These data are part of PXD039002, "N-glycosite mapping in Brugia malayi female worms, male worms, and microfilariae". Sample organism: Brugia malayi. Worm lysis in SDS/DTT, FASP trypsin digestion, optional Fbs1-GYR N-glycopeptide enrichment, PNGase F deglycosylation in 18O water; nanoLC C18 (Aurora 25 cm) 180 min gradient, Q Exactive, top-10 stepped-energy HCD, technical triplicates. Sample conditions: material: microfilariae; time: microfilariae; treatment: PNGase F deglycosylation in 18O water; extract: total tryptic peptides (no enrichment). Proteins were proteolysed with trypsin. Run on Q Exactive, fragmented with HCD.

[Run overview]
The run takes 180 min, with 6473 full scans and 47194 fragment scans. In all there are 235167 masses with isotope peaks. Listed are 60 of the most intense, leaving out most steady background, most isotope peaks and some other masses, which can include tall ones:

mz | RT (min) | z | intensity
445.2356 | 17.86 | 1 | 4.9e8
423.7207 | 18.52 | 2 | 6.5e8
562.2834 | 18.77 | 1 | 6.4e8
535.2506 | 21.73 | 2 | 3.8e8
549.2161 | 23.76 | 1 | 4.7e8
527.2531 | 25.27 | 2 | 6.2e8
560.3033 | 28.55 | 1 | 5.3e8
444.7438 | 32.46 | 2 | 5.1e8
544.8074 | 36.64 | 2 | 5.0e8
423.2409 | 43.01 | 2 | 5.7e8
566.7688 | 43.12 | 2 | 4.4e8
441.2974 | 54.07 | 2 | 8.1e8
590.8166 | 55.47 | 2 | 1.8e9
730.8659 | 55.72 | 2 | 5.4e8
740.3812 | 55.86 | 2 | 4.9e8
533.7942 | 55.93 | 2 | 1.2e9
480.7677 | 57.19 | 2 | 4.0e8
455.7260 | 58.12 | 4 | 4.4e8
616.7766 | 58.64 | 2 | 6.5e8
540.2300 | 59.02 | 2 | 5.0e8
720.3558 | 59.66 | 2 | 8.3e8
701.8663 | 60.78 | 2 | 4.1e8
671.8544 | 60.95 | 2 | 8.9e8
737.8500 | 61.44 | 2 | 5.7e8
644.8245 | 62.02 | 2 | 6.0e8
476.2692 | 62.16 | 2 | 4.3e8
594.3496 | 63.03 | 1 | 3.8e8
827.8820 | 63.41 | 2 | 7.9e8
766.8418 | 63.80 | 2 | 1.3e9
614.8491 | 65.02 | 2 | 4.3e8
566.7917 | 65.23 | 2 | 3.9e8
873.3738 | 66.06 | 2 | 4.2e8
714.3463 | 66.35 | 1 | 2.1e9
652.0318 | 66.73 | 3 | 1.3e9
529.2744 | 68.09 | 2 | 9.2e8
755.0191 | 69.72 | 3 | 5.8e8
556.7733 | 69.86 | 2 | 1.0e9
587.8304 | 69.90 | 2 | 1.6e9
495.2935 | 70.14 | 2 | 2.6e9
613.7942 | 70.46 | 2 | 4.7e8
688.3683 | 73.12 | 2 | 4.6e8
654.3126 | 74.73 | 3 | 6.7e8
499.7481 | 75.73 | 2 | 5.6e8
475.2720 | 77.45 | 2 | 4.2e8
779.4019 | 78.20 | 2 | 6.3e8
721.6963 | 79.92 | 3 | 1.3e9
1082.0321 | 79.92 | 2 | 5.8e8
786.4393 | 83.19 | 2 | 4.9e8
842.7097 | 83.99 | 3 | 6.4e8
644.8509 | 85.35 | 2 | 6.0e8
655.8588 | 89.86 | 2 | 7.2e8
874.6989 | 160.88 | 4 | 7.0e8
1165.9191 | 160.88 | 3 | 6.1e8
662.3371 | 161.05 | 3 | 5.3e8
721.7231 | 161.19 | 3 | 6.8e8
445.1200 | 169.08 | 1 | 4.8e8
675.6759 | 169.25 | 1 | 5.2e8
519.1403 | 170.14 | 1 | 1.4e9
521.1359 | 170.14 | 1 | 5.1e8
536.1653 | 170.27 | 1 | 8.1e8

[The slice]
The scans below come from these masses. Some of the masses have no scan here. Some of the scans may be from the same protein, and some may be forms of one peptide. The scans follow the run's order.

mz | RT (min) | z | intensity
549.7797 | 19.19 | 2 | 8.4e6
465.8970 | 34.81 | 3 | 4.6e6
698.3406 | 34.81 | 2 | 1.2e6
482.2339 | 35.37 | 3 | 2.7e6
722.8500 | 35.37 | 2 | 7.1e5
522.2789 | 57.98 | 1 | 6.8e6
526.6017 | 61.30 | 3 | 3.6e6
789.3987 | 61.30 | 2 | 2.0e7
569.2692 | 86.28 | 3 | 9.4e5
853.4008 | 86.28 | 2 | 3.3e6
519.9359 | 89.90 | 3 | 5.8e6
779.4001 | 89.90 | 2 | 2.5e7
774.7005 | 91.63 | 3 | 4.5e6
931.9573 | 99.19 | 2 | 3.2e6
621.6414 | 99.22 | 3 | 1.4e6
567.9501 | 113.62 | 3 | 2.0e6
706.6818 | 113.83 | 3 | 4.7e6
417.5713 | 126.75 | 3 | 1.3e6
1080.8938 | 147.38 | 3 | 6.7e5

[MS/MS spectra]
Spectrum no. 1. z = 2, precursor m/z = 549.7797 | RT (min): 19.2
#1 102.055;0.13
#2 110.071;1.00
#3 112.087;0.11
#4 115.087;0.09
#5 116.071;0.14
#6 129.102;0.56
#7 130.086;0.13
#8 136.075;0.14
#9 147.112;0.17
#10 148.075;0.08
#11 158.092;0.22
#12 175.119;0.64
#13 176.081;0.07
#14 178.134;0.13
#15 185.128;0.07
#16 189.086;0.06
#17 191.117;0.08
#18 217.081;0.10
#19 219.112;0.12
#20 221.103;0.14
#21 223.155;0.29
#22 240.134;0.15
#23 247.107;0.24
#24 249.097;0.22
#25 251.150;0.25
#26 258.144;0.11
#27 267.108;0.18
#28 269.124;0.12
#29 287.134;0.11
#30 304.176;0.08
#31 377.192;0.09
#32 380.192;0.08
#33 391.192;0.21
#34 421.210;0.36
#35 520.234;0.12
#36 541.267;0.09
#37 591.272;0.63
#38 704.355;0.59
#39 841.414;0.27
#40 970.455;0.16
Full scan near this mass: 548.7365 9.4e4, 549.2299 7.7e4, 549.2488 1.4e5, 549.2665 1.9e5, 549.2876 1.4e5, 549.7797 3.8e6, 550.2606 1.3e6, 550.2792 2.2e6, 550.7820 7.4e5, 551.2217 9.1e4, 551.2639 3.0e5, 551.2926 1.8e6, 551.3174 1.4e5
Peak annotations: 175.119 = y1 +R, 391.192 = y3 +SE, 520.234 = y4 +E, 591.272 = y5 +A, 704.355 = y6 +L, 841.414 = y7 +H, 421.210 = y7++, 970.455 = y8 +E, 258.144 = b2 +KE, 158.092 = y1-NH3, 287.134 = y2-NH3, 240.134 = b2-H2O, 377.192 = b3-H2O, 541.267 = precursor-NH3++, 185.128 = internal LA, 189.086 = internal ES-CO, 217.081 = internal ES, 223.155 = internal HL-CO, 249.097 = internal EH-H2O, 251.150 = internal HL, 267.108 = internal EH, 380.192 = internal EHL, 102.055 = imm. E, 110.071 = imm. H, 112.087 = imm. R-NH3
Best match: KEHLAESER
Est. probability: 0.99
From: Spectrin beta chain (Bma-unc-70, A0A1I9G2K0)

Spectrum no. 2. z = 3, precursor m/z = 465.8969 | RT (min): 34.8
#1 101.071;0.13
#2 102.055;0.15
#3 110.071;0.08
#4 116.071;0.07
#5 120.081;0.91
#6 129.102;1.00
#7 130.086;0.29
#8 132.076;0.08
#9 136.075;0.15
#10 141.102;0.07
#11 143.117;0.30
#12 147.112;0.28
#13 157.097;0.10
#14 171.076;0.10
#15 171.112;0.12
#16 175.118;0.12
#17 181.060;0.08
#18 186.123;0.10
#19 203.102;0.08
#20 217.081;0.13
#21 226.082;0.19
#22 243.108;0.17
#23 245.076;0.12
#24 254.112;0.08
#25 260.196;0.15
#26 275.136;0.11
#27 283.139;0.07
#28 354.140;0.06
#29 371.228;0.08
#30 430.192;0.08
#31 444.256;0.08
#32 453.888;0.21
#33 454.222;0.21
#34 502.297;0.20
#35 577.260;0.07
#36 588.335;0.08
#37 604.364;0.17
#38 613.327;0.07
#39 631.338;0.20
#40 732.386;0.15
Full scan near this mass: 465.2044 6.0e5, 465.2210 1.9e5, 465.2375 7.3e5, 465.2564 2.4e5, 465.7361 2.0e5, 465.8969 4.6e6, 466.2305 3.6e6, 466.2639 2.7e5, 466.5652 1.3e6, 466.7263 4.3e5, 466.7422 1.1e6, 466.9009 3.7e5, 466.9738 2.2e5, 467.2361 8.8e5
Peak annotations: 147.112 = y1 +K, 260.196 = y2 +I, 502.297 = y4 +NQ, 631.338 = y5 +E, 732.386 = y6 +T, 186.123 = b2 +GK, 430.192 = b4 +DE, 577.260 = b5 +F, 129.102 = y1-H2O, 130.086 = y1-NH3, 371.228 = y3-NH3, 613.327 = y5-H2O, 283.139 = b3-H2O, 101.071 = imm. Q, 102.055 = imm. E, 120.081 = imm. F
Best match: GKDEFSTENQIK
Est. probability: 0.99
From: Spectrin beta chain (Bma-unc-70, A0A1I9G2K0)

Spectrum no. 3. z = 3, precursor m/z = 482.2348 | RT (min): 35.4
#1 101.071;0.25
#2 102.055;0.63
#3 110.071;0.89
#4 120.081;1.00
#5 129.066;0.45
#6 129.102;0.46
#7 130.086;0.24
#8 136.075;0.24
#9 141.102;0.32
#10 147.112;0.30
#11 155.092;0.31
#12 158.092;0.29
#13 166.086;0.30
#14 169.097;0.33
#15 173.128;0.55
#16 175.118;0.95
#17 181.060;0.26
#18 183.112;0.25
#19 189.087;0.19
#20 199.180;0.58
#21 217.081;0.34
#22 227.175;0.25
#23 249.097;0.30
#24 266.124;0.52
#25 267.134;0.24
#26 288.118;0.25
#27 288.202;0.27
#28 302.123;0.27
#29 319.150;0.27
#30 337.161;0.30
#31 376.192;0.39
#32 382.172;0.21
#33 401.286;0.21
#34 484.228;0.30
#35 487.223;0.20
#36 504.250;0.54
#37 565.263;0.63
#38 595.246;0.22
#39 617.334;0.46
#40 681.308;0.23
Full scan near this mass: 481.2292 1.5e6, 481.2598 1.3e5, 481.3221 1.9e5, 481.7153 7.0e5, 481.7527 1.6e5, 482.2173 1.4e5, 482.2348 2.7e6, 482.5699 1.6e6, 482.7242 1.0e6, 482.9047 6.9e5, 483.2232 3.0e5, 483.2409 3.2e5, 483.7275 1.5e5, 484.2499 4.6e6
Peak annotations: 175.118 = y1 +R, 376.192 = y3 +SN, 504.250 = y4 +Q, 617.334 = y5 +L, 266.124 = b2 +HQ, 337.161 = b3 +A, 484.228 = b4 +F, 158.092 = y1-NH3, 487.223 = y4-NH3, 249.097 = b2-NH3, 319.150 = b3-H2O, 681.308 = b6-H2O, 189.087 = internal SE-CO, 217.081 = internal SE, 101.071 = imm. Q, 102.055 = imm. E, 110.071 = imm. H, 120.081 = imm. F
Best match: HQAFQSELQSNR
Est. probability: 0.99
From: Spectrin beta chain (Bma-unc-70, A0A1I9G2K0)

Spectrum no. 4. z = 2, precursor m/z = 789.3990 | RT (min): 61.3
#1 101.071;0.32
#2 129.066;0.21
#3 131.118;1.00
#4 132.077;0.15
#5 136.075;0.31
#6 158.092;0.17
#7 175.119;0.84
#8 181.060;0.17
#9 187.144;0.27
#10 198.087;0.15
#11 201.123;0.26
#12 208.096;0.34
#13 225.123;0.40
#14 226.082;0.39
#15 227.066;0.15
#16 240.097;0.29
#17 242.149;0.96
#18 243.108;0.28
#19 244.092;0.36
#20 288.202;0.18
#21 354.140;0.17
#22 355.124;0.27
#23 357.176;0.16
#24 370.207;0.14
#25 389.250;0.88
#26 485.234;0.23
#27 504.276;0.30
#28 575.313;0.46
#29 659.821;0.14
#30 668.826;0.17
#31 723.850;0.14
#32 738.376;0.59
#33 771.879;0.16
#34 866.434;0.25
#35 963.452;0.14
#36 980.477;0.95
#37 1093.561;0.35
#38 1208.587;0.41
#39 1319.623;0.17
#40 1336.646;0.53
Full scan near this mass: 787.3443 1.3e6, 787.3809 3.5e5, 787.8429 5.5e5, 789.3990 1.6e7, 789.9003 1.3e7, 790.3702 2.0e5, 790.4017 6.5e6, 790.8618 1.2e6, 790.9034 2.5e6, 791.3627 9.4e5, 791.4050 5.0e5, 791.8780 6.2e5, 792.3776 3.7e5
Peak annotations: 175.119 = y1 +R, 288.202 = y2 +I, 389.250 = y3 +T, 504.276 = y4 +D, 575.313 = y5 +A, 738.376 = y6 +Y, 866.434 = y7 +Q, 980.477 = y8 +N, 1093.561 = y9 +I, 1208.587 = y10 +D, 1336.646 = y11 +Q, 668.826 = y11++, 242.149 = b2 +LQ, 370.207 = b3 +Q, 485.234 = b4 +D, 158.092 = y1-NH3, 963.452 = y8-NH3, 1319.623 = y11-NH3, 659.821 = y11-H2O++, 723.850 = y12-H2O++, 225.123 = b2-NH3, 243.108 = internal NQ, 244.092 = internal QD, 357.176 = internal QDI, 101.071 = imm. Q, 136.075 = imm. Y
Best match: LQQDINQYADTIR
Est. probability: 0.99
From: Spectrin beta chain (Bma-unc-70, A0A1I9G2K0)

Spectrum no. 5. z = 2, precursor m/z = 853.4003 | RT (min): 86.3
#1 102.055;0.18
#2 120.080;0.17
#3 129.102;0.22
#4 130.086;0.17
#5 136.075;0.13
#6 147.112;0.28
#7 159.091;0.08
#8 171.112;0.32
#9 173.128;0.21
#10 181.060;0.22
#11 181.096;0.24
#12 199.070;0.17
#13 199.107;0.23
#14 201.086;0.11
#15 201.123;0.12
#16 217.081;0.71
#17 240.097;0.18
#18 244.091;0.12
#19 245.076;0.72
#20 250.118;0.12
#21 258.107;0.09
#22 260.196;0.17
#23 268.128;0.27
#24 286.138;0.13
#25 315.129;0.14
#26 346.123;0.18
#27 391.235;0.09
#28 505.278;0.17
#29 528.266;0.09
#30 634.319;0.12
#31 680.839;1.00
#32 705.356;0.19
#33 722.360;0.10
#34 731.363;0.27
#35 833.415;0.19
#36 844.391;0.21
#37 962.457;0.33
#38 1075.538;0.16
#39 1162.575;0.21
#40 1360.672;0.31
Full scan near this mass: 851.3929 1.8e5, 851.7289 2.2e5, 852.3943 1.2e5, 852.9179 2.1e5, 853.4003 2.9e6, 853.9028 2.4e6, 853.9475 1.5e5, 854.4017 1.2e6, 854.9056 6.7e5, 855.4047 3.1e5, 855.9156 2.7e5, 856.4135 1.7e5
Peak annotations: 147.112 = y1 +K, 260.196 = y2 +L, 391.235 = y3 +M, 505.278 = y4 +N, 634.319 = y5 +E, 705.356 = y6 +A, 833.415 = y7 +Q, 962.457 = y8 +E, 1075.538 = y9 +L, 1162.575 = y10 +S, 1360.672 = y12 +PT, 680.839 = y12++, 731.363 = y13++ +T, 245.076 = b2 +DE, 346.123 = b3 +T, 129.102 = y1-H2O, 130.086 = y1-NH3, 722.360 = y13-H2O++, 217.081 = a2, 844.391 = precursor-H2O++, 171.112 = internal TP-CO, 173.128 = internal SL-CO, 181.096 = internal TP-H2O, 199.107 = internal TP, 201.086 = internal AE, 201.123 = internal SL, 240.097 = internal EQ-H2O, 244.091 = internal EN, 258.107 = internal EQ, 268.128 = internal PTS-H2O, 286.138 = internal PTS, 315.129 = internal AEN, 528.266 = internal PTSLE, 102.055 = imm. E
Best match: DETPTSLEQAENMLK
Est. probability: 0.99
From: Spectrin beta chain (Bma-unc-70, A0A1I9G2K0)

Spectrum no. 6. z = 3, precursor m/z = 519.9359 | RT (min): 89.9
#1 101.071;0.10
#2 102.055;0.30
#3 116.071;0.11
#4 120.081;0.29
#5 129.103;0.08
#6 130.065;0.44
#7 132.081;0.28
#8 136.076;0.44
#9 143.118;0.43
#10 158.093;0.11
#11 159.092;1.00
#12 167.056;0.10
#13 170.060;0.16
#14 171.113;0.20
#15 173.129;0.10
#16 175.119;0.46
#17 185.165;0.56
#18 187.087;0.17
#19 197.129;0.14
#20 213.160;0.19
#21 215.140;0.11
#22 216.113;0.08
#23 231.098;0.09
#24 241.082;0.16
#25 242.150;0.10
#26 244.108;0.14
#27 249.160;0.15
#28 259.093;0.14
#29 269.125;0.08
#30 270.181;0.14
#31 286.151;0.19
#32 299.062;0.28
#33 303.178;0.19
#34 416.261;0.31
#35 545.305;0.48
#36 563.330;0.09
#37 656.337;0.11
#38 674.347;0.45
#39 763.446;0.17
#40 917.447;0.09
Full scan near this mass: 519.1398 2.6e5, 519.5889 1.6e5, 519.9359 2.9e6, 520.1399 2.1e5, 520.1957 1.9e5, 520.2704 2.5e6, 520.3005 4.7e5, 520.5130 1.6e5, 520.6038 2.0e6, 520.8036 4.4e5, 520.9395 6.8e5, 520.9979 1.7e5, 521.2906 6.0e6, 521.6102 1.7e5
Peak annotations: 175.119 = y1 +R, 303.178 = y2 +Q, 416.261 = y3 +L, 545.305 = y4 +E, 674.347 = y5 +E, 917.447 = y7 +GW, 213.160 = b2 +LV, 270.181 = b3 +G, 158.093 = y1-NH3, 286.151 = y2-NH3, 656.337 = y5-H2O, 185.165 = a2, 143.118 = internal GL-CO, 171.113 = internal GL, 216.113 = internal GW-CO, 231.098 = internal EE-CO, 241.082 = internal EE-H2O, 242.150 = internal LQ, 244.108 = internal GW, 259.093 = internal EE, 101.071 = imm. Q, 102.055 = imm. E, 159.092 = imm. W
Best match: LVGLEEGWEELQR
Est. probability: 0.99
From: Spectrin beta chain (Bma-unc-70, A0A1I9G2K0)

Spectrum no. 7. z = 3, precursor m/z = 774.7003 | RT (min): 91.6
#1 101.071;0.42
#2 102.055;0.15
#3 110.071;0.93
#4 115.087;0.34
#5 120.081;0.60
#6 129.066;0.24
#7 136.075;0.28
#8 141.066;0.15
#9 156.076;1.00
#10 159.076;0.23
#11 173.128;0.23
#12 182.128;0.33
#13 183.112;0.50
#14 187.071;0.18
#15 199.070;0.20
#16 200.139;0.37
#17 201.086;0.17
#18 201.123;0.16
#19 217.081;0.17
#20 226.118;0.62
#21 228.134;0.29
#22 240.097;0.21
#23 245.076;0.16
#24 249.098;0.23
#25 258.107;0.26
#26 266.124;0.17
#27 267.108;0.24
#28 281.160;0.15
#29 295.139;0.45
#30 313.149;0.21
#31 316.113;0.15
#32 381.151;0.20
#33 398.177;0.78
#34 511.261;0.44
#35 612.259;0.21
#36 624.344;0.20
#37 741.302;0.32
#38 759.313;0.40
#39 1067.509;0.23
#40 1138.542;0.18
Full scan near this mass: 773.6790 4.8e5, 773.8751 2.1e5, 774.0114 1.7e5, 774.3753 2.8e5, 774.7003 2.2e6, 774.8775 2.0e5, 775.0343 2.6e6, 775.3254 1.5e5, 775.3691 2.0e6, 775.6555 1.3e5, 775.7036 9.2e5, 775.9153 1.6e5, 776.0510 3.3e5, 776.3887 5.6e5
Peak annotations: 156.076 = y1 +H, 398.177 = y3 +NQ, 511.261 = y4 +L, 624.344 = y5 +L, 1067.509 = y9, 1138.542 = y10 +A, 228.134 = b2 +QV, 759.313 = b7, 266.124 = y2-H2O, 267.108 = y2-NH3, 381.151 = y3-NH3, 281.160 = b3-H2O, 612.259 = b6-H2O, 741.302 = b7-H2O, 101.071 = a1, 200.139 = a2, 141.066 = internal AS-H2O, 159.076 = internal AS, 173.128 = internal SL-CO, 183.112 = internal SL-H2O, 187.071 = internal AD, 199.070 = internal SE-H2O, 201.086 = internal AE, 201.123 = internal SL, 217.081 = internal SE, 226.118 = internal PQ, 240.097 = internal EQ-H2O, 245.076 = internal ED, 258.107 = internal EQ, 295.139 = internal PQS-H2O, 313.149 = internal PQS, 316.113 = internal DAE, 102.055 = imm. E, 110.071 = imm. H
Best match: QVASEDEPQSLADAEQLLNQH
Est. probability: 0.90
From: Spectrin beta chain (Bma-unc-70, A0A1I9G2K0)

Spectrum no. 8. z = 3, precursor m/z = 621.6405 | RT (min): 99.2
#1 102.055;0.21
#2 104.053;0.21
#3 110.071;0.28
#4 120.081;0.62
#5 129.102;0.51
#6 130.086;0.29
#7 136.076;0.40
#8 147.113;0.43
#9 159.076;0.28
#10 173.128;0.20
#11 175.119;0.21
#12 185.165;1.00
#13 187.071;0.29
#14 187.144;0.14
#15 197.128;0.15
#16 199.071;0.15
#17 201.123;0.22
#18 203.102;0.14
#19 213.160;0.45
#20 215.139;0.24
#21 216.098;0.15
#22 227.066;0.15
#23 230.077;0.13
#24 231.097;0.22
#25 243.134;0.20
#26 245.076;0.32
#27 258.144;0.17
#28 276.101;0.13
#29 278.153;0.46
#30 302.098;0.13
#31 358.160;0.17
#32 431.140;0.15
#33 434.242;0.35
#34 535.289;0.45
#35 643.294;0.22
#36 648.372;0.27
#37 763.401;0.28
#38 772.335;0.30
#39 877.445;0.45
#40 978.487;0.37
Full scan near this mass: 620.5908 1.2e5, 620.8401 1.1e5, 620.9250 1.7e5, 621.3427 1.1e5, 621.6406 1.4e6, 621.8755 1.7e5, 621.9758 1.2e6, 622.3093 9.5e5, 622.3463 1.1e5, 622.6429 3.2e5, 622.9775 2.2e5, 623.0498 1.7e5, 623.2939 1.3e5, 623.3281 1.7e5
Peak annotations: 147.113 = y1 +K, 278.153 = y2 +M, 434.242 = y4 +GV, 535.289 = y5 +T, 648.372 = y6 +L, 763.401 = y7 +D, 877.445 = y8 +N, 978.487 = y9 +T, 213.160 = b2 +VL, 643.294 = b6, 772.335 = b7 +E, 129.102 = y1-H2O, 130.086 = y1-NH3, 185.165 = a2, 159.076 = internal TG, 187.071 = internal DA, 187.144 = internal LT-CO, 197.128 = internal LT-H2O, 215.139 = internal LT, 216.098 = internal TN, 227.066 = internal ED-H2O, 230.077 = internal ND, 243.134 = internal LE, 245.076 = internal ED, 258.144 = internal TGV, 302.098 = internal DAD, 358.160 = internal LED, 431.140 = internal EDAD, 102.055 = imm. E, 104.053 = imm. M
Best match: VLEDADELTNDLTGVMK
Est. probability: 0.99
From: Spectrin beta chain (Bma-unc-70, A0A1I9G2K0)

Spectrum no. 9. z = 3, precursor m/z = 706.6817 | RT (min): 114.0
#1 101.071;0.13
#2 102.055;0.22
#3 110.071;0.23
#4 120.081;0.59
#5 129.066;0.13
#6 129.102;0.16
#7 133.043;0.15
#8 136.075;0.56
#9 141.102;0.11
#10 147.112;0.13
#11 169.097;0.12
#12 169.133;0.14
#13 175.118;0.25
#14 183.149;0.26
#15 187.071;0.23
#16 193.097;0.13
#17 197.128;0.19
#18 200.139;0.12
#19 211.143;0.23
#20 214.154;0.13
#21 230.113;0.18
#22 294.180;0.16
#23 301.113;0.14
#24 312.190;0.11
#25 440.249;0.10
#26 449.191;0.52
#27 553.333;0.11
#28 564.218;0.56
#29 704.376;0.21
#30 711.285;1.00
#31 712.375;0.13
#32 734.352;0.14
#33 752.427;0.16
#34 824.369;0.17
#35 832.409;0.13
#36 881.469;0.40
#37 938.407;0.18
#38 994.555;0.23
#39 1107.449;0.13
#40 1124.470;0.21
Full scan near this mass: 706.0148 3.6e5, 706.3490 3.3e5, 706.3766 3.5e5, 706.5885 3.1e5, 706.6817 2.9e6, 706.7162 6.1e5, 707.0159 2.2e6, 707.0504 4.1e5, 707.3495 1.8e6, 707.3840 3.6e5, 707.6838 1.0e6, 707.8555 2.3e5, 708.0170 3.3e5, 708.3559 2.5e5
Peak annotations: 175.118 = y1 +R, 449.191 = y3 +C[Carbamidomethyl]N, 564.218 = y4 +D, 711.285 = y5 +F, 824.369 = y6 +L, 938.407 = y7 +N, 1124.470 = y9 +GE, 211.143 = b2 +LP, 553.333 = b5 +LTQ, 752.427 = b7 +AQ, 881.469 = b8 +E, 994.555 = b9 +I, 1107.449 = y9-NH3, 183.149 = a2, 187.071 = internal GE, 230.113 = internal TQ, 294.180 = internal PLT-H2O, 301.113 = internal GEN, 312.190 = internal PLT, 440.249 = internal PLTQ, 101.071 = imm. Q, 102.055 = imm. E, 120.081 = imm. F, 133.043 = imm. C(cam)
Best match: LPLTQAQEIGENLFDC[Carbamidomethyl]NR
Est. probability: 0.95
From: Spectrin beta chain (Bma-unc-70, A0A1I9G2K0)

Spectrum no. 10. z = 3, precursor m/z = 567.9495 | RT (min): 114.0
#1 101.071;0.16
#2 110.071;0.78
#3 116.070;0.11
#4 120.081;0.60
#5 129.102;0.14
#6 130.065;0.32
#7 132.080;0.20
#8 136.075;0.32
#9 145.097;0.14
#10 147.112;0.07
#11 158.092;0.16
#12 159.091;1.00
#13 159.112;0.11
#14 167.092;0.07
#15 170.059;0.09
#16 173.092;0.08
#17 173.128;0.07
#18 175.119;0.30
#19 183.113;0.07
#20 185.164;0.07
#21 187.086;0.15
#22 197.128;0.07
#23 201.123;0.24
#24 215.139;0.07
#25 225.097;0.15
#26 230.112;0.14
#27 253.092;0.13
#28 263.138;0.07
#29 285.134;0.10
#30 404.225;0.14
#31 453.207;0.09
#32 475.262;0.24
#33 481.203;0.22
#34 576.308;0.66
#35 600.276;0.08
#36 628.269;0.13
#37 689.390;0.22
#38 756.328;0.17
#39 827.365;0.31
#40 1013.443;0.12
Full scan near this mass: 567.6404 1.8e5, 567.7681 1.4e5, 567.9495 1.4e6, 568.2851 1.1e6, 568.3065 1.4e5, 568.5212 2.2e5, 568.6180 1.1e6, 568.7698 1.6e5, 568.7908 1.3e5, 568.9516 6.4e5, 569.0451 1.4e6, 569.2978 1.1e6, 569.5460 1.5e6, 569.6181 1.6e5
Peak annotations: 175.119 = y1 +R, 404.225 = y3 +TQ, 475.262 = y4 +A, 576.308 = y5 +T, 689.390 = y6 +L, 481.203 = b4, 628.269 = b5 +F, 756.328 = b6 +Q, 827.365 = b7 +A, 1013.443 = b8 +W, 158.092 = y1-NH3, 201.123 = a2, 453.207 = a4, 600.276 = a5, 145.097 = internal TA-CO, 173.092 = internal TA, 197.128 = internal LT-H2O, 215.139 = internal LT, 225.097 = internal DH-CO, 230.112 = internal TQ, 253.092 = internal DH, 285.134 = internal HF, 101.071 = imm. Q, 110.071 = imm. H, 120.081 = imm. F, 159.091 = imm. W
Best match: DLDHFQAWLTATQR
Est. probability: 0.99
From: Spectrin beta chain (Bma-unc-70, A0A1I9G2K0)

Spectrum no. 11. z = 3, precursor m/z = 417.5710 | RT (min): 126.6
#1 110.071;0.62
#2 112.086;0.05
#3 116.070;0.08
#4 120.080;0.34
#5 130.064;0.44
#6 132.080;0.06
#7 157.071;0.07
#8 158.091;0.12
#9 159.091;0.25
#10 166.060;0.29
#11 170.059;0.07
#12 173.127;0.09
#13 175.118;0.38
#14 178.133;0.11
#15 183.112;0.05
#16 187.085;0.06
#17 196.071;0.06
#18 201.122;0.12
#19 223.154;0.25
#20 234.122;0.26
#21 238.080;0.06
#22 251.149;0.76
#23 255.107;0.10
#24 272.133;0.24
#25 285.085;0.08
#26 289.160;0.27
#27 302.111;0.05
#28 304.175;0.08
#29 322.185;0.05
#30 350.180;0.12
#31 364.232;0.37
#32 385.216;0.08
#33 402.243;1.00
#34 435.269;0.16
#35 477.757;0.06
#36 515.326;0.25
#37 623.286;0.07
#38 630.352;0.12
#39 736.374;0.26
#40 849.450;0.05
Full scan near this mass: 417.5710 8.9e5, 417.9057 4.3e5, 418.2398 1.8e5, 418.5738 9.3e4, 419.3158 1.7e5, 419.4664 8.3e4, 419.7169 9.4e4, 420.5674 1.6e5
Peak annotations: 175.118 = y1 +R, 289.160 = y2 +N, 402.243 = y3 +L, 515.326 = y4 +I, 630.352 = y5 +D, 251.149 = b2 +IH, 364.232 = b3 +I, 435.269 = b4 +A, 736.374 = b6 +WD, 849.450 = b7 +I, 158.091 = y1-NH3, 272.133 = y2-NH3, 385.216 = y3-NH3, 223.154 = a2, 302.111 = internal WD, 322.185 = internal HIA, 110.071 = imm. H, 112.086 = imm. R-NH3, 159.091 = imm. W
Best match: IHIAWDILNR
Est. probability: 0.99
From: Spectrin beta chain (Bma-unc-70, A0A1I9G2K0)

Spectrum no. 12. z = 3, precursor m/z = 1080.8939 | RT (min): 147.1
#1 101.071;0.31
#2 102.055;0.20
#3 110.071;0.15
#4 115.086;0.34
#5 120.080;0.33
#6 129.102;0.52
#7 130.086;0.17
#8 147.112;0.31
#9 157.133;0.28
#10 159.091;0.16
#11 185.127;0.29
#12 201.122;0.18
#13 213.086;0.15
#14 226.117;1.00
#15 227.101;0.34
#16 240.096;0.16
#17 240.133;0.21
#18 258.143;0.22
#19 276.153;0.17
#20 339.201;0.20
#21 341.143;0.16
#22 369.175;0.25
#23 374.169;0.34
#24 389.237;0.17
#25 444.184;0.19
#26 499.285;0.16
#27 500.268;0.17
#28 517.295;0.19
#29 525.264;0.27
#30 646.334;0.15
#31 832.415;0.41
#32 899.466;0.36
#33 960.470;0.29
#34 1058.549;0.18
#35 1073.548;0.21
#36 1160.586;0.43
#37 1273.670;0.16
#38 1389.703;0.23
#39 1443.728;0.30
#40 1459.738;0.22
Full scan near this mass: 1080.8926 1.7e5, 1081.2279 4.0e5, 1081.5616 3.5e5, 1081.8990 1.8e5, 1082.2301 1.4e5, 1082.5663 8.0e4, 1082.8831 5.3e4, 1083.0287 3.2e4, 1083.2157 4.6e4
Peak annotations: 147.112 = y1 +K, 276.153 = y2 +E, 389.237 = y3 +L, 517.295 = y4 +Q, 646.334 = y5 +E, 832.415 = y6 +W, 960.470 = y7 +Q, 1073.548 = y8 +I, 1160.586 = y9 +S, 1273.670 = y10 +L, 1459.738 = y12 +AD, 899.466 = y15++ +PQI, 185.127 = b2 +LA, 1443.728 = b13, 129.102 = y1-H2O, 130.086 = y1-NH3, 258.143 = y2-H2O, 499.285 = y4-H2O, 500.268 = y4-NH3, 157.133 = a2, 201.122 = internal LS, 213.086 = internal DP, 226.117 = internal PQ, 227.101 = internal PE, 339.201 = internal PQI, 341.143 = internal DPQ, 374.169 = internal PEF, 444.184 = internal QWE, 525.264 = internal PQIAD, 101.071 = imm. Q, 102.055 = imm. E, 120.080 = imm. F, 159.091 = imm. W
Best match: LAEEKPEFLGTIDPQIADLSIQWEQLEK
Est. probability: 0.90
From: Spectrin beta chain (Bma-unc-70, A0A1I9G2K0)

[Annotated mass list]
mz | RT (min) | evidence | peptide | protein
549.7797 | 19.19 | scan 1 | KEHLAESER | Bma-unc-70
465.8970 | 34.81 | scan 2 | GKDEFSTENQIK | Bma-unc-70
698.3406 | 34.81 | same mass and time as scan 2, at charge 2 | GKDEFSTENQIK | Bma-unc-70
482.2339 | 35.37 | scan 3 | HQAFQSELQSNR | Bma-unc-70
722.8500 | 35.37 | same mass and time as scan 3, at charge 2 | HQAFQSELQSNR | Bma-unc-70
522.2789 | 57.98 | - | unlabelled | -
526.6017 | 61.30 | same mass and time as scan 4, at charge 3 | LQQDINQYADTIR | Bma-unc-70
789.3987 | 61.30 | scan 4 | LQQDINQYADTIR | Bma-unc-70
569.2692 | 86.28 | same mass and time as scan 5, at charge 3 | DETPTSLEQAENMLK | Bma-unc-70
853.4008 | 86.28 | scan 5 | DETPTSLEQAENMLK | Bma-unc-70
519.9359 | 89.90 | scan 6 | LVGLEEGWEELQR | Bma-unc-70
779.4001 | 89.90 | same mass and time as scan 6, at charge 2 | LVGLEEGWEELQR | Bma-unc-70
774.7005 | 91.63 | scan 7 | QVASEDEPQSLADAEQLLNQH | Bma-unc-70
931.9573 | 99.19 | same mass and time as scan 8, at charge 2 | VLEDADELTNDLTGVMK | Bma-unc-70
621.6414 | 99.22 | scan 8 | VLEDADELTNDLTGVMK | Bma-unc-70
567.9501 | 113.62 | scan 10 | DLDHFQAWLTATQR | Bma-unc-70
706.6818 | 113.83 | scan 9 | LPLTQAQEIGENLFDC[Carbamidomethyl]NR | Bma-unc-70
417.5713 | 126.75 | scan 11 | IHIAWDILNR | Bma-unc-70
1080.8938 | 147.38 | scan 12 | LAEEKPEFLGTIDPQIADLSIQWEQLEK | Bma-unc-70

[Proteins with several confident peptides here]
- Scans 1, 2, 3, 4, 5, 6, 7, 8, 9, 10, 11 and 12: 12 peptides of Spectrin beta chain (Bma-unc-70, A0A1I9G2K0). These scans cover residues 1031-1047, 1094-1103, 1124-1158, 1198-1210, 1249-1263, 1370-1381, 1394-1421, 1579-1596, 1658-1666, 1694-1705 and 1710-1722 of its 2416 residues.